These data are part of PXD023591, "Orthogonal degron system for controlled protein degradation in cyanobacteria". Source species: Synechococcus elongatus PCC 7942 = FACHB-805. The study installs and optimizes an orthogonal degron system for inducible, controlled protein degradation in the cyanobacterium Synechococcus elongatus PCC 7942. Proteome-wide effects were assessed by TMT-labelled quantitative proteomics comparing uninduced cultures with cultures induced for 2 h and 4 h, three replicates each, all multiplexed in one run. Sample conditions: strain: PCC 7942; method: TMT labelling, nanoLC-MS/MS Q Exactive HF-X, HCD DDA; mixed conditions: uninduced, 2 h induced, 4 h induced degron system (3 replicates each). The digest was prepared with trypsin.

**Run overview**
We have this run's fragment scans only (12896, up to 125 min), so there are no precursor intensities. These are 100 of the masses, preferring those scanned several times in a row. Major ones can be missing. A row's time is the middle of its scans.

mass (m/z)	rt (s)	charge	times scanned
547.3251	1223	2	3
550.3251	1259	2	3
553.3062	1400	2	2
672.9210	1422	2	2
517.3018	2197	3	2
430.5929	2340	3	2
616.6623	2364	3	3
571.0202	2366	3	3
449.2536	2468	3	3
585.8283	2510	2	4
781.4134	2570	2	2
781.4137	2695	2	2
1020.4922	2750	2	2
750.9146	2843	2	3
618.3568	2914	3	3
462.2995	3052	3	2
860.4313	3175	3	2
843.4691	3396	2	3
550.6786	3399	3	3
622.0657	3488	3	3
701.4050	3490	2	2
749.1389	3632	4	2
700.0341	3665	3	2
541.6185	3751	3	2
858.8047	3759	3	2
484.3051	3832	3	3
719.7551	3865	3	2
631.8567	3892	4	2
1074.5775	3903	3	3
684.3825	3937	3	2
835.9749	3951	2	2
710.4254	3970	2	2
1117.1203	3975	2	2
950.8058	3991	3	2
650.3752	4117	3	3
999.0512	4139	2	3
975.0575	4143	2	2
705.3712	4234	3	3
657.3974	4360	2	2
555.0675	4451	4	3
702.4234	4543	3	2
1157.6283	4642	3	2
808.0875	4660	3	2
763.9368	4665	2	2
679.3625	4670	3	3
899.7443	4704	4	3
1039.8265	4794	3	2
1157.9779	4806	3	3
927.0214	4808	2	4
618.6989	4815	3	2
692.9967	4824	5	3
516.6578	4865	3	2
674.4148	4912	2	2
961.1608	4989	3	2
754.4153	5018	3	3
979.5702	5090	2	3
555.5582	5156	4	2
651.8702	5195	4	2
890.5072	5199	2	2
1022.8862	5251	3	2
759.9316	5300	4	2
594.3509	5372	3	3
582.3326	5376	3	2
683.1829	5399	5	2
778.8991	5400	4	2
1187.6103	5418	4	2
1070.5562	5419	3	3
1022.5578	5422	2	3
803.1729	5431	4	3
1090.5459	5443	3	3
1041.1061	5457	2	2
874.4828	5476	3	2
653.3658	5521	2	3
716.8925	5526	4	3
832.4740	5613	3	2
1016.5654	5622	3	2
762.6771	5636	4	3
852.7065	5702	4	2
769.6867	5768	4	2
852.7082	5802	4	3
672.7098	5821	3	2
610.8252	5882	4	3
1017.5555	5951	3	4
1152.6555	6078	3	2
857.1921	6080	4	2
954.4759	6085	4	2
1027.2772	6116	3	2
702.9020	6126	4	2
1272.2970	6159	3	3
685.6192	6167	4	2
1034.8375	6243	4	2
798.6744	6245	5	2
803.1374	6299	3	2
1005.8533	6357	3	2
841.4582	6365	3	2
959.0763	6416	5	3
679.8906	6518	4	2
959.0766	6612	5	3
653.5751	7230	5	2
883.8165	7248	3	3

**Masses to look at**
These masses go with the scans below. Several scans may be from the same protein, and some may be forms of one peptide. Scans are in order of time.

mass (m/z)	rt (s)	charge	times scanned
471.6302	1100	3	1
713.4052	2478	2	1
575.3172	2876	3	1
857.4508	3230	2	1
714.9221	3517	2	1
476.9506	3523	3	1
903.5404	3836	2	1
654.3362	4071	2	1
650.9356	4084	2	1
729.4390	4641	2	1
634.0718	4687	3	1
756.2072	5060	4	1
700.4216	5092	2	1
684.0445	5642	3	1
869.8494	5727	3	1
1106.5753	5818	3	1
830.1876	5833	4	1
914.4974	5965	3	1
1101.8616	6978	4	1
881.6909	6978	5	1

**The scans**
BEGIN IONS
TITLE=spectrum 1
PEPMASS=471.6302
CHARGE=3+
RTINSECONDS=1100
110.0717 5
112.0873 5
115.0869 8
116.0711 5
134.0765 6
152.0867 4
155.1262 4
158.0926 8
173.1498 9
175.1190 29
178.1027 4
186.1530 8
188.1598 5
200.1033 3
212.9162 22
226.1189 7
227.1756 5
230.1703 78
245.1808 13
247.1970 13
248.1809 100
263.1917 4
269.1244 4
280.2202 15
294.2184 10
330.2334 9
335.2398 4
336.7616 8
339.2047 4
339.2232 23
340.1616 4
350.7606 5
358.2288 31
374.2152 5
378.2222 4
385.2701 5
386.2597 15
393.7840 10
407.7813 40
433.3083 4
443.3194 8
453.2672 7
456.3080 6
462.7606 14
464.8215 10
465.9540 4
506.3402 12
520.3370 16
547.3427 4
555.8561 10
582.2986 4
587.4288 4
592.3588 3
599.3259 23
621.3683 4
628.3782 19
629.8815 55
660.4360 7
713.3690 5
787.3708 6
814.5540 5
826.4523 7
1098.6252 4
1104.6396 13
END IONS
Interpreted peaks: [(175.1190, "y(1) +R"), (374.2152, "y(3) +AQ"), (599.3259, "y(5) +PQ"), (713.3690, "y(6) +N"), (826.4523, "y(7) +L"), (587.4288, "b(1) +[+229.1629]-K[+229.1629]"), (294.2184, "b(1)(2+)"), (350.7606, "b(2)(2+) +L"), (814.5540, "b(3) +N"), (407.7813, "b(3)(2+)"), (456.3080, "b(4)(2+) +P"), (520.3370, "b(5)(2+) +Q"), (555.8561, "b(6)(2+) +A"), (158.0926, "y(1)-17"), (582.2986, "y(5)-17"), (547.3427, "b(6)-17(2+)"), (465.9540, "precursor-17(3+)"), (340.1616, "internal NPQ"), (112.0873, "Imm-R-17"), (230.1703, "whole tag")]
Best match: [+229.1629]-K[+229.1629]LNPQAQR (very high)
From: Branched-chain amino-acid ABC transport system periplasmic binding protein (SEA0029, Q935X0)

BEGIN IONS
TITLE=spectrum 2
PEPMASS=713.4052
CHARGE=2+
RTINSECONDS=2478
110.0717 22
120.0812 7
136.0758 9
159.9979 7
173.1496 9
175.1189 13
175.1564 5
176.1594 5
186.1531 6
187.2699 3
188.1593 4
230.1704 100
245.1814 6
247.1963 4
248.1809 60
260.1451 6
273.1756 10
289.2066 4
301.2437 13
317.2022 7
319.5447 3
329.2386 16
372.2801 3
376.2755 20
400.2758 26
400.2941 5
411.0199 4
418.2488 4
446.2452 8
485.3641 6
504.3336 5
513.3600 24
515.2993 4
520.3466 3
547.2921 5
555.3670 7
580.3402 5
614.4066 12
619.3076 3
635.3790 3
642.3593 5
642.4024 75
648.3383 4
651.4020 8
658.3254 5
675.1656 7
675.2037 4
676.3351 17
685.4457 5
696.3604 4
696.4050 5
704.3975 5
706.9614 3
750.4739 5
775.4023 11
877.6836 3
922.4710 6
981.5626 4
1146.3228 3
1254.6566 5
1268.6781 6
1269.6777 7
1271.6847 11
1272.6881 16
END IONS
Interpreted peaks: [(376.2755, "y(1) +K[+229.1629]"), (504.3336, "y(2) +Q"), (651.4020, "y(3) +F"), (750.4739, "y(4) +V"), (317.2022, "b(1) +[+229.1629]-S"), (446.2452, "b(2) +E"), (547.2921, "b(3) +T"), (676.3351, "b(4) +E"), (775.4023, "b(5) +V"), (922.4710, "b(6) +F"), (658.3254, "b(4)-18"), (289.2066, "a(1)"), (418.2488, "a(2)"), (648.3383, "a(4)"), (704.3975, "precursor-18(2+)"), (120.0812, "Imm-F"), (230.1704, "whole tag")]
Best match: [+229.1629]-SETEVFQK[+229.1629] (very high)
From: Branched-chain amino-acid ABC transport system periplasmic binding protein (SEA0029, Q935X0)

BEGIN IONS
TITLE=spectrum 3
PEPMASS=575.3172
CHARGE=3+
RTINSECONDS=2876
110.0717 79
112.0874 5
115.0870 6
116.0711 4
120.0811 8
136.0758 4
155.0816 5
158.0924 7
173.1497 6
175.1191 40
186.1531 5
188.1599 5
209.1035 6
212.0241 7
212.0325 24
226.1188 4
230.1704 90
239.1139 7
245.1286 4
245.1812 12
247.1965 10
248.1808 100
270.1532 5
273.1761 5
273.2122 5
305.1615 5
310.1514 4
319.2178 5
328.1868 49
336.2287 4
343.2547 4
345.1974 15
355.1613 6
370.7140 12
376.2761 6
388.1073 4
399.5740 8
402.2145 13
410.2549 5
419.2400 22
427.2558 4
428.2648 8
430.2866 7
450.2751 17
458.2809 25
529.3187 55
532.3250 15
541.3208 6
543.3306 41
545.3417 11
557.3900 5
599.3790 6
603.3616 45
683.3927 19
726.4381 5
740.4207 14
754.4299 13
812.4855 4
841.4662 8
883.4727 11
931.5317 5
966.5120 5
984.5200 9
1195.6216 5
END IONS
Interpreted peaks: [(175.1191, "y(1) +R"), (419.2400, "y(3) +PF"), (532.3250, "y(4) +L"), (603.3616, "y(5) +A"), (740.4207, "y(6) +H"), (370.7140, "y(6)(2+)"), (841.4662, "y(7) +T"), (1195.6216, "y(11)"), (345.1974, "b(1) +[+229.1629]-D"), (458.2809, "b(2) +L"), (529.3187, "b(3) +A"), (683.3927, "b(5) +PG"), (754.4299, "b(6) +A"), (883.4727, "b(7) +E"), (984.5200, "b(8) +T"), (158.0924, "y(1)-17"), (305.1615, "y(2)-17"), (402.2145, "y(3)-17"), (966.5120, "b(8)-18"), (430.2866, "a(2)"), (726.4381, "a(6)"), (155.0816, "internal PG"), (209.1035, "internal HA"), (226.1188, "internal APG"), (239.1139, "internal TH"), (245.1286, "internal PF"), (310.1514, "internal THA"), (355.1613, "internal PGAE"), (110.0717, "Imm-H"), (112.0874, "Imm-R-17"), (120.0811, "Imm-F"), (230.1704, "whole tag")]
Best match: [+229.1629]-DLAPGAETHALPFR (very high)
From: DhnA (SEB0018, Q935X8)

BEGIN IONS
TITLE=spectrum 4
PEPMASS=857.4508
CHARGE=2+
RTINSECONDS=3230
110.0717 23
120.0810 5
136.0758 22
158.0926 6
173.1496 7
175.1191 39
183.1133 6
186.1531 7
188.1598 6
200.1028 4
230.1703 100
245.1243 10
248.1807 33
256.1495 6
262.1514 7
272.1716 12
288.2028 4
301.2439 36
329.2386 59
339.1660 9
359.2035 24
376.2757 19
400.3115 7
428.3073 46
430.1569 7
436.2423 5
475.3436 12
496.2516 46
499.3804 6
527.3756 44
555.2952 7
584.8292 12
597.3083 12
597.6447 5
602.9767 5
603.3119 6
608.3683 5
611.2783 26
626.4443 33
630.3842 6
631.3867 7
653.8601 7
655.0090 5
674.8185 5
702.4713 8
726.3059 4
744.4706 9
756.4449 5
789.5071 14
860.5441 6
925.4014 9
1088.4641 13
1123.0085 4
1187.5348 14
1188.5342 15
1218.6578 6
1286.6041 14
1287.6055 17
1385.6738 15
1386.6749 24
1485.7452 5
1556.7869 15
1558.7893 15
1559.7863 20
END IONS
Interpreted peaks: [(175.1191, "y(1) +R"), (262.1514, "y(2) +S"), (496.2516, "y(4) +AY"), (611.2783, "y(5) +D"), (726.3059, "y(6) +D"), (925.4014, "y(8) +AQ"), (1088.4641, "y(9) +Y"), (1187.5348, "y(10) +V"), (1286.6041, "y(11) +V"), (1385.6738, "y(12) +V"), (329.2386, "b(1) +[+229.1629]-V"), (428.3073, "b(2) +V"), (527.3756, "b(3) +V"), (626.4443, "b(4) +V"), (789.5071, "b(5) +Y"), (860.5441, "b(6) +A"), (1218.6578, "b(9) +QDD"), (158.0926, "y(1)-17"), (245.1243, "y(2)-17"), (301.2439, "a(1)"), (400.3115, "a(2)"), (499.3804, "a(3)"), (200.1028, "internal AQ"), (430.1569, "internal AQDD"), (136.0758, "Imm-Y"), (230.1703, "whole tag"), (1188.5342, "y(10) 13C"), (1287.6055, "y(11) 13C"), (1386.6749, "y(12) 13C")]
Best match: [+229.1629]-VVVVYAQDDAYSR (very high)
From: Branched-chain amino-acid ABC transport system periplasmic binding protein (SEA0029, Q935X0)

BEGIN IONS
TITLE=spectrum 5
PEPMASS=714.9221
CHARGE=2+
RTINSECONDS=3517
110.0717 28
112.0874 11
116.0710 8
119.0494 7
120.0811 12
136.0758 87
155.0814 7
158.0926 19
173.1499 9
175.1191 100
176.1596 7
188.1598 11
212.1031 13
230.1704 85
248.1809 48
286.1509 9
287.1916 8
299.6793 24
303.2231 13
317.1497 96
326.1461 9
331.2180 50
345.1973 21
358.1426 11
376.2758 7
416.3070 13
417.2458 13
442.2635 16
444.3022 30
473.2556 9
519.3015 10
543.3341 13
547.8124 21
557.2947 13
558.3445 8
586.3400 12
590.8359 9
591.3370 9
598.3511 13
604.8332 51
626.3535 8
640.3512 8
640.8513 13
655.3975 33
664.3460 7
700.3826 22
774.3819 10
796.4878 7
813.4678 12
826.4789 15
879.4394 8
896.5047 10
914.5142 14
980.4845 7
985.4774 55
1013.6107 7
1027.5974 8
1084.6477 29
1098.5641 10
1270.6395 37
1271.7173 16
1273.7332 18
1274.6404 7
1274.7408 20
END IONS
Interpreted peaks: [(175.1191, "y(1) +R"), (1013.6107, "y(9)"), (1084.6477, "y(10) +A"), (345.1973, "b(1) +[+229.1629]-D"), (473.2556, "b(3) +AG"), (586.3400, "b(4) +L"), (700.3826, "b(5) +N"), (813.4678, "b(6) +L"), (914.5142, "b(7) +T"), (1027.5974, "b(8) +L"), (158.0926, "y(1)-17"), (286.1509, "y(2)-17"), (826.4789, "y(7)-17"), (896.5047, "b(7)-18"), (558.3445, "a(4)"), (442.2635, "internal LNLT"), (112.0874, "Imm-R-17"), (230.1704, "whole tag")]
Best match: [+229.1629]-DAGLNLTLVQR (very high)
From: Branched-chain amino-acid ABC transport system periplasmic binding protein (SEA0029, Q935X0)
Further peaks fit a co-eluting peptide: [+229.1629]-TIPNPMELER, charge 2, m/z 714.89; its peaks: y(3) 417.2458, b(2) 444.3022, b(4) 655.3975, y(6) 774.3819, y(8) 985.4774, y(9) 1098.5641

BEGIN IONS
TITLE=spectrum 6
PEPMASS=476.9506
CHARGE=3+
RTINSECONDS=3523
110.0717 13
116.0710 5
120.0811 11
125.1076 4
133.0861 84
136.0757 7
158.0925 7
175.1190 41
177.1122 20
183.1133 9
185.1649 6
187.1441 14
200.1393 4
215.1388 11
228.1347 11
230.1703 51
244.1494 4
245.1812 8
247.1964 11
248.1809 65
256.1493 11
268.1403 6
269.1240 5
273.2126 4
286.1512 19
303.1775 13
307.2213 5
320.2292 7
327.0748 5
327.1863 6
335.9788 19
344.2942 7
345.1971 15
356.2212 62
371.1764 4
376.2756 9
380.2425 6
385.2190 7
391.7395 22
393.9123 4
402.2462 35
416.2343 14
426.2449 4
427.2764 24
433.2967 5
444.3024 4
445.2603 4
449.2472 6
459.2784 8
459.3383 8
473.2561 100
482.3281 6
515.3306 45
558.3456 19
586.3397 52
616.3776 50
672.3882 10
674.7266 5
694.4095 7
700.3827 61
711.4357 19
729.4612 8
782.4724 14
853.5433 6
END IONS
The same neutral mass as scan 5, at another charge and at about the same time. The peaks in common include scan 5's b(1), b(3), b(4), b(5) and y(1).
Interpreted peaks: [(175.1190, "y(1) +R"), (303.1775, "y(2) +Q"), (402.2462, "y(3) +V"), (515.3306, "y(4) +L"), (616.3776, "y(5) +T"), (729.4612, "y(6) +L"), (345.1971, "b(1) +[+229.1629]-D"), (416.2343, "b(2) +A"), (473.2561, "b(3) +G"), (586.3397, "b(4) +L"), (700.3827, "b(5) +N"), (158.0925, "y(1)-17"), (286.1512, "y(2)-17"), (385.2190, "y(3)-17"), (445.2603, "a(3)"), (558.3456, "a(4)"), (672.3882, "a(5)"), (187.1441, "internal LT-28"), (200.1393, "internal LN-28"), (215.1388, "internal LT"), (228.1347, "internal LN"), (230.1703, "whole tag")]
Best match: [+229.1629]-DAGLNLTLVQR (very high)
From: Branched-chain amino-acid ABC transport system periplasmic binding protein (SEA0029, Q935X0)

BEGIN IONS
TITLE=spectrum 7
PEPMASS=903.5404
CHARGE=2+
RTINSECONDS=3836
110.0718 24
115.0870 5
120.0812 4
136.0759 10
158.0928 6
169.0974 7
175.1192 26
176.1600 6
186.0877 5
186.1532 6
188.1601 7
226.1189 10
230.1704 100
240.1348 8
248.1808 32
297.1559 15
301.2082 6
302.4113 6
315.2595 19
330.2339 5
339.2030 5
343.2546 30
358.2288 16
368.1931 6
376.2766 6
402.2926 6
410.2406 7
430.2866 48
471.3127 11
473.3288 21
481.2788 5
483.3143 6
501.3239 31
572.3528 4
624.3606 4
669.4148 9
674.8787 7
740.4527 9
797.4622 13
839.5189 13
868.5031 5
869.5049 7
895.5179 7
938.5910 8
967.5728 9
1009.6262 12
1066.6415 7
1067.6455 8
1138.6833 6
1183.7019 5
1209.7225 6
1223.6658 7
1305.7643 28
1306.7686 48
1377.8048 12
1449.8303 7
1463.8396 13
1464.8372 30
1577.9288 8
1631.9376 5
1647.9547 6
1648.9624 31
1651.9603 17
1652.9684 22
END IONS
Interpreted peaks: [(175.1192, "y(1) +R"), (572.3528, "y(6)"), (797.4622, "y(8) +PQ"), (868.5031, "y(9) +A"), (967.5728, "y(10) +V"), (1066.6415, "y(11) +V"), (1463.8396, "y(16)"), (343.2546, "b(1) +[+229.1629]-L"), (430.2866, "b(2) +S"), (501.3239, "b(3) +A"), (669.4148, "b(5) +PA"), (740.4527, "b(6) +A"), (839.5189, "b(7) +V"), (938.5910, "b(8) +V"), (1009.6262, "b(9) +A"), (1305.7643, "b(12) +PQA"), (158.0928, "y(1)-17"), (483.3143, "b(3)-18"), (315.2595, "a(1)"), (402.2926, "a(2)"), (473.3288, "a(3)"), (240.1348, "internal APA"), (297.1559, "internal APQ"), (339.2030, "internal PAAV"), (368.1931, "internal APQA"), (410.2406, "internal PQAI"), (481.2788, "internal PQAIA"), (230.1704, "whole tag"), (1067.6455, "y(11) 13C")]
Best match: [+229.1629]-LSAPAAVVAPQAIAAAR (very high)
From: Branched-chain amino-acid ABC transport system periplasmic binding protein (SEA0029, Q935X0)

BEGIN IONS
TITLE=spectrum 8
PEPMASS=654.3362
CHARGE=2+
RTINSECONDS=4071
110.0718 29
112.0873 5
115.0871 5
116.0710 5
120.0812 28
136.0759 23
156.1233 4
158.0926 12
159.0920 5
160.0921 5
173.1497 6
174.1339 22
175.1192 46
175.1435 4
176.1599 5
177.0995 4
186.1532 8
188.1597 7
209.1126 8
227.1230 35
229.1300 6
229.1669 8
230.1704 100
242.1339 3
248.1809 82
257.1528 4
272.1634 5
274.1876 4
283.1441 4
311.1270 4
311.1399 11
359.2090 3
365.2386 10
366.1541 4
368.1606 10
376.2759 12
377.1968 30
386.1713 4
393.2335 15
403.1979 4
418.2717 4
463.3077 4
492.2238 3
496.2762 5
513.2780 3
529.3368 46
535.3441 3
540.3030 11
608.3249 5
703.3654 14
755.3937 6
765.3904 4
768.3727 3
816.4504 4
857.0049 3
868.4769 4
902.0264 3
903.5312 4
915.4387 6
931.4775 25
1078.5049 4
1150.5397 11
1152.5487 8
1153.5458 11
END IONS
Interpreted peaks: [(175.1192, "y(1) +R"), (377.1968, "y(3) +MA"), (492.2238, "y(4) +D"), (768.3727, "y(6) +YL"), (915.4387, "y(7) +F"), (393.2335, "b(1) +[+229.1629]-Y"), (540.3030, "b(2) +F"), (703.3654, "b(3) +Y"), (816.4504, "b(4) +L"), (931.4775, "b(5) +D"), (158.0926, "y(1)-17"), (229.1300, "y(2)-17"), (365.2386, "a(1)"), (112.0873, "Imm-R-17"), (120.0812, "Imm-F"), (136.0759, "Imm-Y"), (230.1704, "whole tag")]
Best match: [+229.1629]-YFYLDMAR (very high)
From: Probable amidase (Synpcc7942_1548, Q31MZ1)

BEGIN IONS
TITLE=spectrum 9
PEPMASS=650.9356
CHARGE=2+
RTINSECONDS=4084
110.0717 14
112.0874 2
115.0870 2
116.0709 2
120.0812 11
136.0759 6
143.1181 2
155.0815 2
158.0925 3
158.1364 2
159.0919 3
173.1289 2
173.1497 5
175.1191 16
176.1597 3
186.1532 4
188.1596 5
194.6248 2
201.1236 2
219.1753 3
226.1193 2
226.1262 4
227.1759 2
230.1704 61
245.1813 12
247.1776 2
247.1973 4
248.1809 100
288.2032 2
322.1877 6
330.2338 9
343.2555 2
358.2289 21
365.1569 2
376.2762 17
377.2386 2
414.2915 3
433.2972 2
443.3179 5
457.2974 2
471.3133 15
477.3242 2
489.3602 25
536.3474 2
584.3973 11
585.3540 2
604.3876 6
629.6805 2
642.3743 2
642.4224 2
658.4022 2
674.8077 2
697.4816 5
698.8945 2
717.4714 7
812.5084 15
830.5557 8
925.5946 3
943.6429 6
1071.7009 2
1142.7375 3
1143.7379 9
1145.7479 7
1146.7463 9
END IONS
Interpreted peaks: [(376.2762, "y(1) +K[+229.1629]"), (489.3602, "y(2) +L"), (604.3876, "y(3) +D"), (717.4714, "y(4) +L"), (830.5557, "y(5) +L"), (943.6429, "y(6) +I"), (358.2289, "b(1) +[+229.1629]-Q"), (471.3133, "b(2) +I"), (584.3973, "b(3) +L"), (697.4816, "b(4) +L"), (812.5084, "b(5) +D"), (925.5946, "b(6) +L"), (330.2338, "a(1)"), (443.3179, "a(2)"), (642.4224, "precursor-17(2+)"), (230.1704, "whole tag")]
Best match: [+229.1629]-QILLDLK[+229.1629] (very high)
From: DhnA (SEB0018, Q935X8)

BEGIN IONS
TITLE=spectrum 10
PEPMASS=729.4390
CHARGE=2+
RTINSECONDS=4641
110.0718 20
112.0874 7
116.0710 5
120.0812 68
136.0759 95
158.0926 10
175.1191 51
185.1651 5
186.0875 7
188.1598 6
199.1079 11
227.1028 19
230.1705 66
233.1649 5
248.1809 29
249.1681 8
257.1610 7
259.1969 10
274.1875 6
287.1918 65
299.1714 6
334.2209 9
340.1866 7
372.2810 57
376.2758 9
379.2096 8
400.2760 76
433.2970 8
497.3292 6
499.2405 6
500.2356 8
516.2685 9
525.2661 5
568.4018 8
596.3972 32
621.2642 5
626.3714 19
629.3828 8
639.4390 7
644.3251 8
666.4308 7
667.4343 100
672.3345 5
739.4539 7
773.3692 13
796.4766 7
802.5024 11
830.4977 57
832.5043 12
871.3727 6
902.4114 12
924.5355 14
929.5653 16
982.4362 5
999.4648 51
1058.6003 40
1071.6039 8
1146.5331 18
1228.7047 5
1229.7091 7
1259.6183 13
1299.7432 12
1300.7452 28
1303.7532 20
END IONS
Interpreted peaks: [(175.1191, "y(1) +R"), (274.1875, "y(2) +V"), (832.5043, "y(7)"), (1058.6003, "y(9) +PE"), (287.1918, "b(1) +[+229.1629]-G"), (400.2760, "b(2) +I"), (497.3292, "b(3) +P"), (626.3714, "b(4) +E"), (739.4539, "b(5) +L"), (796.4766, "b(6) +G"), (924.5355, "b(7) +Q"), (1071.6039, "b(8) +F"), (158.0926, "y(1)-17"), (257.1610, "y(2)-17"), (259.1969, "a(1)"), (372.2810, "a(2)"), (299.1714, "internal LGQ"), (340.1866, "internal IPE"), (525.2661, "internal PELGQ"), (672.3345, "internal PELGQF"), (112.0874, "Imm-R-17"), (120.0812, "Imm-F"), (230.1705, "whole tag")]
Best match: [+229.1629]-GIPELGQFIVR (very high)
From: Branched-chain amino-acid ABC transport system periplasmic binding protein (SEA0029, Q935X0)
Further peaks fit a co-eluting peptide: [+229.1629]-GLPVAYVLFPEEQHGFR, charge 3, m/z 730.06; its peaks: y(3) 379.2096, y(4) 516.2685, b(4) 596.3972, y(5) 644.3251, b(5) 667.4343, y(6) 773.3692, b(6) 830.4977, y(7) 902.4114, b(7) 929.5653, y(8) 999.4648, y(9) 1146.5331, y(10) 1259.6183

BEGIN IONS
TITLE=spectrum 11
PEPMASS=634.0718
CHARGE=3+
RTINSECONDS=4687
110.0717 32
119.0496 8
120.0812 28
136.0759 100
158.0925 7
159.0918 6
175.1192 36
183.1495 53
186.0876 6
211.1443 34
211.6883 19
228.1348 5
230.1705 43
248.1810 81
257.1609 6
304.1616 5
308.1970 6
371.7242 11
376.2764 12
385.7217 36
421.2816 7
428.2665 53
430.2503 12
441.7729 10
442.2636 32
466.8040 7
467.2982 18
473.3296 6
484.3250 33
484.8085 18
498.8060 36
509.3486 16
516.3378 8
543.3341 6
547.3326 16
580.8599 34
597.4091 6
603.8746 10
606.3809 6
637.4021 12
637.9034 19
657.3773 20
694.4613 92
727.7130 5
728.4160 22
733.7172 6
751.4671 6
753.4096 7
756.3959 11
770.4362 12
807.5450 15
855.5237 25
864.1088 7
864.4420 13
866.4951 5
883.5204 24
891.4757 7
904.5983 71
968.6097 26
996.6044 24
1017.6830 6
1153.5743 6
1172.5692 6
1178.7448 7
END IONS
Interpreted peaks: [(175.1192, "y(1) +R"), (484.3250, "y(4) +PLV"), (597.4091, "y(5) +L"), (694.4613, "y(6) +P"), (807.5450, "y(7) +L"), (904.5983, "y(8) +P"), (1017.6830, "y(9) +L"), (509.3486, "y(9)(2+)"), (770.4362, "b(5)"), (385.7217, "b(5)(2+)"), (883.5204, "b(6) +L"), (442.2636, "b(6)(2+)"), (996.6044, "b(7) +L"), (498.8060, "b(7)(2+)"), (547.3326, "b(8)(2+) +P"), (603.8746, "b(9)(2+) +L"), (158.0925, "y(1)-17"), (257.1609, "y(2)-17"), (467.2982, "y(4)-17"), (753.4096, "b(5)-17"), (866.4951, "b(6)-17"), (855.5237, "a(6)"), (968.6097, "a(7)"), (308.1970, "internal PLP"), (421.2816, "internal LPLP"), (230.1705, "whole tag")]
Best match: [+229.1629]-RPAESLLPLPLPLVR (very high)
From: Uncharacterized protein (Synpcc7942_2068, Q31LH1)

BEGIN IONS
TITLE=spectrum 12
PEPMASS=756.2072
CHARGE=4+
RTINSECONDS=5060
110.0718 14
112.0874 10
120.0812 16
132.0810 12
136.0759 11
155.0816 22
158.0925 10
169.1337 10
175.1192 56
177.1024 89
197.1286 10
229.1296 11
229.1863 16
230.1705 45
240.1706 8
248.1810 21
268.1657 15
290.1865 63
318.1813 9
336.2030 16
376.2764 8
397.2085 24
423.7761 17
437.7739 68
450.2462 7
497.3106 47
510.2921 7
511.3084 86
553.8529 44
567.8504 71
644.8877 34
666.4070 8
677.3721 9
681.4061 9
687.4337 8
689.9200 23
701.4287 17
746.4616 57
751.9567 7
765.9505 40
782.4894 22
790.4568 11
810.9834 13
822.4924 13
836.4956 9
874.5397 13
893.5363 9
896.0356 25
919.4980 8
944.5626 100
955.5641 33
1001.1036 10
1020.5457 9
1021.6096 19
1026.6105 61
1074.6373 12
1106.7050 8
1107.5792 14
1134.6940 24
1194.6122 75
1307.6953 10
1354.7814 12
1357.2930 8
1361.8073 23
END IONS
Interpreted peaks: [(175.1192, "y(1) +R"), (782.4894, "y(8)"), (1026.6105, "y(10) +PF"), (689.9200, "y(13)(2+) +PVR"), (746.4616, "y(14)(2+) +L"), (810.9834, "y(15)(2+) +E"), (896.0356, "y(17)(2+) +GI"), (944.5626, "y(18)(2+) +P"), (1001.1036, "y(19)(2+) +L"), (1074.6373, "y(20)(2+) +F"), (874.5397, "b(4)"), (437.7739, "b(4)(2+)"), (1021.6096, "b(5) +F"), (511.3084, "b(5)(2+)"), (1134.6940, "b(6) +L"), (567.8504, "b(6)(2+)"), (644.8877, "b(8)(2+) +PG"), (701.4287, "b(9)(2+) +I"), (765.9505, "b(10)(2+) +E"), (822.4924, "b(11)(2+) +L"), (836.4956, "b(19)(3+)"), (158.0925, "y(1)-17"), (229.1296, "y(2)-17"), (1361.8073, "y(13)-17"), (681.4061, "y(13)-17(2+)"), (1106.7050, "a(6)"), (751.9567, "precursor-17(4+)"), (155.0816, "internal PG"), (169.1337, "internal PV-28"), (197.1286, "internal PV"), (268.1657, "internal LPG"), (397.2085, "internal PGIE"), (510.2921, "internal PGIEL"), (112.0874, "Imm-R-17"), (120.0812, "Imm-F"), (230.1705, "whole tag")]
Best match: [+229.1629]-GK[+229.1629]TEFLPGIELPVRPFPGILGVAR (very high)
From: Probable amidase (Synpcc7942_1548, Q31MZ1)

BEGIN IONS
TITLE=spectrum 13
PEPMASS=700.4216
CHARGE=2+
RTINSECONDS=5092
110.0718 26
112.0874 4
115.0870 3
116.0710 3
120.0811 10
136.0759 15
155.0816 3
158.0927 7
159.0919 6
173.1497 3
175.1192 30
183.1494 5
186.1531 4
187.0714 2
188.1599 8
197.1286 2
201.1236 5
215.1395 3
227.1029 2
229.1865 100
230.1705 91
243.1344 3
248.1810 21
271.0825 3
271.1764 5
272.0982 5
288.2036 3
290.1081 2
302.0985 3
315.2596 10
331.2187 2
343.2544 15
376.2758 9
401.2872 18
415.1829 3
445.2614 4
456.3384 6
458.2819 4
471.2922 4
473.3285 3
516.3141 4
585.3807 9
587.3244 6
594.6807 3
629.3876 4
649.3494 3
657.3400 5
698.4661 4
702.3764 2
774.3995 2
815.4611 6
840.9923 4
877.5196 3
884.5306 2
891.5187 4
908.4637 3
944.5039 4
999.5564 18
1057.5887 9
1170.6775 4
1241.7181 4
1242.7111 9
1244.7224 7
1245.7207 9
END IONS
Interpreted peaks: [(175.1192, "y(1) +R"), (288.2036, "y(2) +L"), (401.2872, "y(3) +I"), (516.3141, "y(4) +D"), (702.3764, "y(6) +GE"), (815.4611, "y(7) +L"), (944.5039, "y(8) +E"), (1057.5887, "y(9) +I"), (343.2544, "b(1) +[+229.1629]-L"), (456.3384, "b(2) +I"), (585.3807, "b(3) +E"), (698.4661, "b(4) +L"), (884.5306, "b(6) +GE"), (999.5564, "b(7) +D"), (158.0927, "y(1)-17"), (271.1764, "y(2)-17"), (315.2596, "a(1)"), (302.0985, "internal GED"), (415.1829, "internal LGED"), (112.0874, "Imm-R-17"), (230.1705, "whole tag")]
Best match: [+229.1629]-LIELGEDILR (very high)
From: DhnA (SEB0018, Q935X8)

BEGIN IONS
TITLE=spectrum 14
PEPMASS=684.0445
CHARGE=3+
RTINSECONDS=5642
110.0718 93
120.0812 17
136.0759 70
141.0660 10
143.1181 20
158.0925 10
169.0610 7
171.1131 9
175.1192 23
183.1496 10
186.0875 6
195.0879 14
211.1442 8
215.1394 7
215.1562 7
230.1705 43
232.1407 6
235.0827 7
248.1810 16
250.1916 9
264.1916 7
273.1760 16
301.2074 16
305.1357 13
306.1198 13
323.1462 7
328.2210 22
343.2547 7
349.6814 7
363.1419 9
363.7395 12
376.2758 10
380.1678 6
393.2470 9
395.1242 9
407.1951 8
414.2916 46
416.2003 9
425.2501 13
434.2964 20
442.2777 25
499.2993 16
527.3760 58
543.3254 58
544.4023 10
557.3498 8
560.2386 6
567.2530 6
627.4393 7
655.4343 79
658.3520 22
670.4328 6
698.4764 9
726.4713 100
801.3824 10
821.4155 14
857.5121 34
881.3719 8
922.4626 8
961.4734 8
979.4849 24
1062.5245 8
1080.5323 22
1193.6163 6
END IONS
Interpreted peaks: [(175.1192, "y(1) +R"), (232.1407, "y(2) +G"), (442.2777, "y(4) +PL"), (543.3254, "y(5) +T"), (658.3520, "y(6) +D"), (821.4155, "y(7) +Y"), (922.4626, "y(8) +T"), (979.4849, "y(9) +G"), (1080.5323, "y(10) +T"), (1193.6163, "y(11) +L"), (301.2074, "b(1) +[+229.1629]-A"), (414.2916, "b(2) +L"), (527.3760, "b(3) +L"), (655.4343, "b(4) +Q"), (726.4713, "b(5) +A"), (857.5121, "b(6) +M"), (158.0925, "y(1)-17"), (425.2501, "y(4)-17"), (961.4734, "y(9)-18"), (1062.5245, "y(10)-18"), (627.4393, "a(4)"), (698.4764, "a(5)"), (143.1181, "internal LG-28"), (171.1131, "internal LG"), (183.1496, "internal PL-28"), (211.1442, "internal PL"), (215.1394, "internal LT"), (136.0759, "Imm-Y"), (230.1705, "whole tag")]
Best match: [+229.1629]-ALLQAMLTGTYDTPLGR (very high)
From: Branched-chain amino-acid ABC transport system periplasmic binding protein (SEA0029, Q935X0)

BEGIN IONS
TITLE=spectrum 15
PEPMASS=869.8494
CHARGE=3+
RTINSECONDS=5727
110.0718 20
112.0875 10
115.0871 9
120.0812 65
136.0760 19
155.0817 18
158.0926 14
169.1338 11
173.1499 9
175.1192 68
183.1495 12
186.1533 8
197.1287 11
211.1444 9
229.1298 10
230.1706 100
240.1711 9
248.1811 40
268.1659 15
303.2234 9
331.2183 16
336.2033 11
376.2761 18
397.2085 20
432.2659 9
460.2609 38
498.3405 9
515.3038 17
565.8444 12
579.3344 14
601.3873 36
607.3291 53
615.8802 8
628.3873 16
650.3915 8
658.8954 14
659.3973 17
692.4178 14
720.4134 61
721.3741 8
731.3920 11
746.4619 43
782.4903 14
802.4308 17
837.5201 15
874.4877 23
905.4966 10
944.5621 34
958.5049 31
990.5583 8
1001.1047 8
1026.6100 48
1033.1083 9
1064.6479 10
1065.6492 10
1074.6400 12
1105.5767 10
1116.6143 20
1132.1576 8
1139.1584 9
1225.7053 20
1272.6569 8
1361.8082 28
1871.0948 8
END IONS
Compared with scan 12, this peptide measures about 414.27 Da lighter. Recurring here: scan 12's y(1), y(8), y(10), y(14)(2+), y(18)(2+), y(19)(2+) and y(20)(2+). Shifted by that mass: scan 12's b(4) to 460.2609 (b(2) here), b(5) to 607.3291 (b(3) here), b(6) to 720.4134 (b(4) here).
Interpreted peaks: [(175.1192, "y(1) +R"), (782.4903, "y(8)"), (1026.6100, "y(10) +PF"), (746.4619, "y(14)(2+)"), (944.5621, "y(18)(2+)"), (1001.1047, "y(19)(2+) +L"), (1074.6400, "y(20)(2+) +F"), (1139.1584, "y(21)(2+) +E"), (331.2183, "b(1) +[+229.1629]-T"), (460.2609, "b(2) +E"), (607.3291, "b(3) +F"), (720.4134, "b(4) +L"), (874.4877, "b(6) +PG"), (1116.6143, "b(8) +IE"), (990.5583, "b(16)(2+)"), (1132.1576, "b(19)(2+) +ILG"), (158.0926, "y(1)-17"), (229.1298, "y(2)-17"), (1361.8082, "y(13)-17"), (1871.0948, "y(18)-17"), (303.2234, "a(1)"), (432.2659, "a(2)"), (579.3344, "a(3)"), (692.4178, "a(4)"), (155.0817, "internal PG"), (169.1338, "internal PV-28"), (183.1495, "internal LP-28"), (197.1287, "internal PV"), (211.1444, "internal LP"), (268.1659, "internal LPG"), (397.2085, "internal PGIE"), (112.0875, "Imm-R-17"), (120.0812, "Imm-F"), (230.1706, "whole tag")]
Best match: [+229.1629]-TEFLPGIELPVRPFPGILGVAR (very high)
From: Probable amidase (Synpcc7942_1548, Q31MZ1)
Further peaks fit a co-eluting peptide: [+229.1629]-EGVLTNDFFVNLTDM[+15.9949]NYLWK[+229.1629]PAGK[+229.1629], charge 4, m/z 869.72; its peaks: y(1) 376.2761, b(3) 515.3038, y(4) 601.3873, b(4) 628.3873, b(7) 958.5049, b(8) 1105.5767

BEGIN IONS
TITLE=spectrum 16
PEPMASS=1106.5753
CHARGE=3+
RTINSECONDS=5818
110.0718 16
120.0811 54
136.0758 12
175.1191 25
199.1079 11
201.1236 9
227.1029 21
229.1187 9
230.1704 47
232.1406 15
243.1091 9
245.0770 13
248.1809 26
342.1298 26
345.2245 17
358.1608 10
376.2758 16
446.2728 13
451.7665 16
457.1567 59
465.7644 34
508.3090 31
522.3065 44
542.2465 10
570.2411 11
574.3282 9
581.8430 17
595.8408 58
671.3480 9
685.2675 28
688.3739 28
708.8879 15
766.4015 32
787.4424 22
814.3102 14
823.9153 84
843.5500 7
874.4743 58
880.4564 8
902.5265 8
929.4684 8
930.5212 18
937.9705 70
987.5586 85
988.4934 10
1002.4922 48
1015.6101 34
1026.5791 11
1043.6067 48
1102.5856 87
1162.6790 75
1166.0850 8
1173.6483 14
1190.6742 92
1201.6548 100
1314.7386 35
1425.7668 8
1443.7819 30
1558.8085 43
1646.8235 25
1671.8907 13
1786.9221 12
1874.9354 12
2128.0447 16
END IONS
Interpreted peaks: [(175.1191, "y(1) +R"), (232.1406, "y(2) +G"), (345.2245, "y(3) +L"), (446.2728, "y(4) +T"), (574.3282, "y(5) +Q"), (688.3739, "y(6) +N"), (787.4424, "y(7) +V"), (874.4743, "y(8) +S"), (987.5586, "y(9) +L"), (1102.5856, "y(10) +D"), (1201.6548, "y(11) +V"), (1314.7386, "y(12) +I"), (1443.7819, "y(13) +E"), (1558.8085, "y(14) +D"), (1671.8907, "y(15) +I"), (1786.9221, "y(16) +D"), (2128.0447, "y(19) +PED"), (930.5212, "b(6)"), (465.7644, "b(6)(2+)"), (1043.6067, "b(7) +L"), (522.3065, "b(7)(2+)"), (1190.6742, "b(8) +F"), (595.8408, "b(8)(2+)"), (708.8879, "b(10)(2+) +PE"), (766.4015, "b(11)(2+) +D"), (1646.8235, "b(12) +D"), (823.9153, "b(12)(2+)"), (880.4564, "b(13)(2+) +I"), (1874.9354, "b(14) +D"), (937.9705, "b(14)(2+)"), (1002.4922, "b(15)(2+) +E"), (1166.0850, "b(18)(2+) +IVD"), (671.3480, "y(6)-17"), (1425.7668, "y(13)-18"), (1026.5791, "b(7)-17"), (1173.6483, "b(8)-17"), (902.5265, "a(6)"), (1015.6101, "a(7)"), (1162.6790, "a(8)"), (199.1079, "internal PE-28"), (201.1236, "internal SL"), (227.1029, "internal PE"), (229.1187, "internal DI"), (243.1091, "internal NQ"), (245.0770, "internal ED"), (342.1298, "internal PED"), (358.1608, "internal IDE"), (457.1567, "internal PEDD"), (570.2411, "internal PEDDI"), (685.2675, "internal PEDDID"), (120.0811, "Imm-F"), (230.1704, "whole tag")]
Best match: [+229.1629]-IRETNSLFPEDDIDEIVDLSVNQTLGR (very high)
From: Protein-export membrane protein SecF (secF, Q31RZ6)

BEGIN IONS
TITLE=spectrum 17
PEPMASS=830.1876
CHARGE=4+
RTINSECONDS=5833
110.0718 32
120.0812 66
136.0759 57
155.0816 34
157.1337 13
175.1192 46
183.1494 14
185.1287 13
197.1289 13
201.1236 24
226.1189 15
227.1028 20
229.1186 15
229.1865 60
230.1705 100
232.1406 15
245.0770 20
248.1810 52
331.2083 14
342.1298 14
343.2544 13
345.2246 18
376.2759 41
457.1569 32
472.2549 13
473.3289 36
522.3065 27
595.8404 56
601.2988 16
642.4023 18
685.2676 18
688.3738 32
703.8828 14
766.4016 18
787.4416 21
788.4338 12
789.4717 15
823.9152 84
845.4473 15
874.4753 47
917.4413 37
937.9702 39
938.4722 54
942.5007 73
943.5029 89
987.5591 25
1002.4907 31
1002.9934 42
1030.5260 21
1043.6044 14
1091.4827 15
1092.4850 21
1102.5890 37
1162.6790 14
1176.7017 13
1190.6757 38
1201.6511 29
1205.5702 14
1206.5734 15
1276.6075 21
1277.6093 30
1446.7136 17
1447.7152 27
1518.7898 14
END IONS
Same neutral mass as scan 16, at another charge and at about the same time. The peaks in common include scan 16's y(2), y(3), y(6), y(7), y(8), y(9), y(10) and y(11).
Interpreted peaks: [(175.1192, "y(1) +R"), (232.1406, "y(2) +G"), (345.2246, "y(3) +L"), (688.3738, "y(6) +NQT"), (787.4416, "y(7) +V"), (874.4753, "y(8) +S"), (987.5591, "y(9) +L"), (1102.5890, "y(10) +D"), (1201.6511, "y(11) +V"), (343.2544, "b(1) +[+229.1629]-I"), (1043.6044, "b(7)"), (522.3065, "b(7)(2+)"), (1190.6757, "b(8) +F"), (595.8404, "b(8)(2+)"), (766.4016, "b(11)(2+) +PED"), (823.9152, "b(12)(2+) +D"), (937.9702, "b(14)(2+) +ID"), (1002.4907, "b(15)(2+) +E"), (1162.6790, "a(8)"), (342.1298, "internal PED"), (457.1569, "internal PEDD"), (685.2676, "internal PEDDID"), (120.0812, "Imm-F"), (230.1705, "whole tag"), (938.4722, "b(14)(2+) 13C"), (1002.9934, "b(15)(2+) 13C")]
Best match: [+229.1629]-IRETNSLFPEDDIDEIVDLSVNQTLGR (very high)
From: Protein-export membrane protein SecF (secF, Q31RZ6)

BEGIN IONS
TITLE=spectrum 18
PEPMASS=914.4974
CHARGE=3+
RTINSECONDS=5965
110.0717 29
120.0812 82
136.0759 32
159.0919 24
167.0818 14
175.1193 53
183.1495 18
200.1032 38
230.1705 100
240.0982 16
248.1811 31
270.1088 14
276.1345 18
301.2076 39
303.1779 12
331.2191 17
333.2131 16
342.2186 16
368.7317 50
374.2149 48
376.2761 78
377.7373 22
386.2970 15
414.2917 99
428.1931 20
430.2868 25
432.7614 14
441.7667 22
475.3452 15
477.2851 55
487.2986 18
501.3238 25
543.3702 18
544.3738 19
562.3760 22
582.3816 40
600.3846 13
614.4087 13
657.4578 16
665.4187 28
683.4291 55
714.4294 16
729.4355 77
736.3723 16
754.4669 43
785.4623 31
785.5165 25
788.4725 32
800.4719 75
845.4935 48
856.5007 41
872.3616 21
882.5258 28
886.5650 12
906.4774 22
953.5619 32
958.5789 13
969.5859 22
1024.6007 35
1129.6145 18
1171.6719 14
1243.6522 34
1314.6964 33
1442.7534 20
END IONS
Interpreted peaks: [(175.1193, "y(1) +R"), (303.1779, "y(2) +Q"), (374.2149, "y(3) +A"), (487.2986, "y(4) +I"), (600.3846, "y(5) +L"), (714.4294, "y(6) +N"), (785.4623, "y(7) +A"), (856.5007, "y(8) +A"), (969.5859, "y(9) +L"), (1129.6145, "y(10) +C[+57.0215]"), (1243.6522, "y(11) +N"), (1314.6964, "y(12) +A"), (1442.7534, "y(13) +Q"), (301.2076, "b(1) +[+229.1629]-A"), (414.2917, "b(2) +I"), (582.3816, "b(4) +PA"), (683.4291, "b(5) +T"), (754.4669, "b(6) +A"), (882.5258, "b(7) +Q"), (953.5619, "b(8) +A"), (1024.6007, "b(9) +A"), (1171.6719, "b(10) +F"), (665.4187, "b(5)-18"), (386.2970, "a(2)"), (200.1032, "internal AQ"), (276.1345, "internal FQ"), (120.0812, "Imm-F"), (230.1705, "whole tag")]
Best match: [+229.1629]-AIPATAQAAFQQANC[+57.0215]LAANLIAQR (very high)
From: DhnA (SEB0018, Q935X8)

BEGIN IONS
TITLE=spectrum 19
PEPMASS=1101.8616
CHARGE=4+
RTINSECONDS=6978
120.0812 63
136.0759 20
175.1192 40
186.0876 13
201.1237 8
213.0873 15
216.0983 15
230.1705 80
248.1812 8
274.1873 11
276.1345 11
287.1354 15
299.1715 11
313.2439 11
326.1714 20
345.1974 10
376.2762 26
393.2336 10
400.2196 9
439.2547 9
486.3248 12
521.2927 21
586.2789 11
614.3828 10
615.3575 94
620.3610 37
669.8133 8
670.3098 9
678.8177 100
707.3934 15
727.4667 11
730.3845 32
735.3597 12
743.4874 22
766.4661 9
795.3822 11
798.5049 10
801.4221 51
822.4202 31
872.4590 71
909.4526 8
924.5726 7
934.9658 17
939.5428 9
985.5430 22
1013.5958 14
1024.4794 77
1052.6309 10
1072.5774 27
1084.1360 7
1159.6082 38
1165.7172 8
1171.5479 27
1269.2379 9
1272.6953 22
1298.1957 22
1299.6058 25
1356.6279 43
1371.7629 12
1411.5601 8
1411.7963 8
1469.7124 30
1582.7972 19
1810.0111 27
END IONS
Interpreted peaks: [(175.1192, "y(1) +R"), (274.1873, "y(2) +V"), (615.3575, "y(6)"), (730.3845, "y(7) +D"), (801.4221, "y(8) +A"), (872.4590, "y(9) +A"), (985.5430, "y(10) +L"), (1072.5774, "y(11) +S"), (1159.6082, "y(12) +S"), (1272.6953, "y(13) +L"), (1371.7629, "y(14) +V"), (1810.0111, "y(18)"), (1084.1360, "y(19)(2+) +K[+229.1629]"), (1411.7963, "y(25)(2+)"), (393.2336, "b(1) +[+229.1629]-Y"), (521.2927, "b(2) +Q"), (620.3610, "b(3) +V"), (707.3934, "b(4) +S"), (822.4202, "b(5) +D"), (909.4526, "b(6) +S"), (1024.4794, "b(7) +D"), (1171.5479, "b(8) +F"), (1299.6058, "b(9) +Q"), (1356.6279, "b(10) +G"), (1469.7124, "b(11) +L"), (1582.7972, "b(12) +I"), (1298.1957, "b(19)(2+)"), (186.0876, "internal QG"), (201.1237, "internal IS"), (213.0873, "internal PD"), (216.0983, "internal SQ"), (276.1345, "internal FQ"), (287.1354, "internal SQA"), (299.1715, "internal QGL"), (326.1714, "internal PDI"), (400.2196, "internal ISQA"), (439.2547, "internal PDII"), (486.3248, "internal QK[+229.1629]"), (614.3828, "internal QQK[+229.1629]"), (727.4667, "internal LQQK[+229.1629]"), (120.0812, "Imm-F"), (136.0759, "Imm-Y"), (230.1705, "whole tag")]
Best match: [+229.1629]-YQVSDSDFQGLISQALQQK[+229.1629]PDIIVLSSLAADGGNLVR (high)
From: Branched-chain amino-acid ABC transport system periplasmic binding protein (SEA0029, Q935X0)

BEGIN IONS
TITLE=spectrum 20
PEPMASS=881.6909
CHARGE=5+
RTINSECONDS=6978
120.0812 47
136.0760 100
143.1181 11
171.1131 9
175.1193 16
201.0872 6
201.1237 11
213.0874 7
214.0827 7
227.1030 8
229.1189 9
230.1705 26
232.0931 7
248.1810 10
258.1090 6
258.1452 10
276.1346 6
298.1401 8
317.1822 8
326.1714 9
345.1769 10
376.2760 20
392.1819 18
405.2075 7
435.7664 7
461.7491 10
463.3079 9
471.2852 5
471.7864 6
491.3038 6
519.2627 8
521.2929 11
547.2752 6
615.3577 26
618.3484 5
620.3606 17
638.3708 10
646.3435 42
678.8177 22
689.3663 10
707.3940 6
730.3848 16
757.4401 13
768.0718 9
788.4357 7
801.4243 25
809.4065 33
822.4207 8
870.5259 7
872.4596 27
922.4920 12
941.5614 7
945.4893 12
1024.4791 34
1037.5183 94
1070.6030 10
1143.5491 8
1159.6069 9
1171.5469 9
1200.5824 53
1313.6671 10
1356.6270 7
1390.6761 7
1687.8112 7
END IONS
The same neutral mass as scan 19, at another charge and at about the same time. Shared peaks include that scan's b(8), b(10), y(1), y(6), y(7), y(8), y(9) and y(12).
Interpreted peaks: [(175.1193, "y(1) +R"), (615.3577, "y(6)"), (730.3848, "y(7) +D"), (801.4243, "y(8) +A"), (872.4596, "y(9) +A"), (1159.6069, "y(12) +SSL"), (521.2929, "b(2) +[+229.1629]-YQ"), (620.3606, "b(3) +V"), (707.3940, "b(4) +S"), (822.4207, "b(5) +D"), (1024.4791, "b(7) +SD"), (1171.5469, "b(8) +F"), (1356.6270, "b(10) +QG"), (1143.5491, "a(8)"), (258.1090, "internal AAD"), (326.1714, "internal PDI"), (120.0812, "Imm-F"), (136.0760, "Imm-Y"), (230.1705, "whole tag")]
Best match: [+229.1629]-YQVSDSDFQGLISQALQQK[+229.1629]PDIIVLSSLAADGGNLVR (high)
From: Branched-chain amino-acid ABC transport system periplasmic binding protein (SEA0029, Q935X0)

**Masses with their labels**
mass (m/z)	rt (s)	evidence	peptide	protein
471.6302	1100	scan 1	[+229.1629]-K[+229.1629]LNPQAQR	Branched-chain amino-acid ABC transport system periplasmic binding protein (Q935X0)
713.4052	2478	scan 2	[+229.1629]-SETEVFQK[+229.1629]	Branched-chain amino-acid ABC transport system periplasmic binding protein (Q935X0)
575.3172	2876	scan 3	[+229.1629]-DLAPGAETHALPFR	DhnA (Q935X8)
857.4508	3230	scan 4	[+229.1629]-VVVVYAQDDAYSR	Branched-chain amino-acid ABC transport system periplasmic binding protein (Q935X0)
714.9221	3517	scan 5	[+229.1629]-DAGLNLTLVQR	Branched-chain amino-acid ABC transport system periplasmic binding protein (Q935X0)
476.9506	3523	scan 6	[+229.1629]-DAGLNLTLVQR	Branched-chain amino-acid ABC transport system periplasmic binding protein (Q935X0)
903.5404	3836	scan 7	[+229.1629]-LSAPAAVVAPQAIAAAR	Branched-chain amino-acid ABC transport system periplasmic binding protein (Q935X0)
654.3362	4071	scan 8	[+229.1629]-YFYLDMAR	Probable amidase (Q31MZ1)
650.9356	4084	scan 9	[+229.1629]-QILLDLK[+229.1629]	DhnA (Q935X8)
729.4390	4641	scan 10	[+229.1629]-GIPELGQFIVR	Branched-chain amino-acid ABC transport system periplasmic binding protein (Q935X0)
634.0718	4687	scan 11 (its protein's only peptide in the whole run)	[+229.1629]-RPAESLLPLPLPLVR	Uncharacterized protein (Q31LH1) (rests on one peptide)
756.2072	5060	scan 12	[+229.1629]-GK[+229.1629]TEFLPGIELPVRPFPGILGVAR	Probable amidase (Q31MZ1)
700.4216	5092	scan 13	[+229.1629]-LIELGEDILR	DhnA (Q935X8)
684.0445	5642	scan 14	[+229.1629]-ALLQAMLTGTYDTPLGR	Branched-chain amino-acid ABC transport system periplasmic binding protein (Q935X0)
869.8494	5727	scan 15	[+229.1629]-TEFLPGIELPVRPFPGILGVAR	Probable amidase (Q31MZ1)
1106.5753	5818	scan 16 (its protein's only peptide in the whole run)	[+229.1629]-IRETNSLFPEDDIDEIVDLSVNQTLGR	secF (rests on one peptide)
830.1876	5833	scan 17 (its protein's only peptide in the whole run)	[+229.1629]-IRETNSLFPEDDIDEIVDLSVNQTLGR	secF (rests on one peptide)
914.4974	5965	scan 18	[+229.1629]-AIPATAQAAFQQANC[+57.0215]LAANLIAQR	DhnA (Q935X8)
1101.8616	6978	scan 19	[+229.1629]-YQVSDSDFQGLISQALQQK[+229.1629]PDIIVLSSLAADGGNLVR	Branched-chain amino-acid ABC transport system periplasmic binding protein (Q935X0)
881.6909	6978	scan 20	[+229.1629]-YQVSDSDFQGLISQALQQK[+229.1629]PDIIVLSSLAADGGNLVR	Branched-chain amino-acid ABC transport system periplasmic binding protein (Q935X0)

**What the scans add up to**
- Scans 1, 2, 4, 5, 6, 7, 10, 14, 19 and 20: 8 peptides of Branched-chain amino-acid ABC transport system periplasmic binding protein (SEA0029, Q935X0). These scans cover residues 142-198, 202-249 and 350-366 of its 399 residues.
- Scans 3, 9, 13 and 18: 4 peptides of DhnA (SEB0018, Q935X8). These scans cover residues 119-132, 185-194, 212-218 and 301-324 of its 398 residues.
- Scans 8, 12 and 15: 3 peptides of Probable amidase (Synpcc7942_1548, Q31MZ1). These scans cover residues 170-201 of its 439 residues.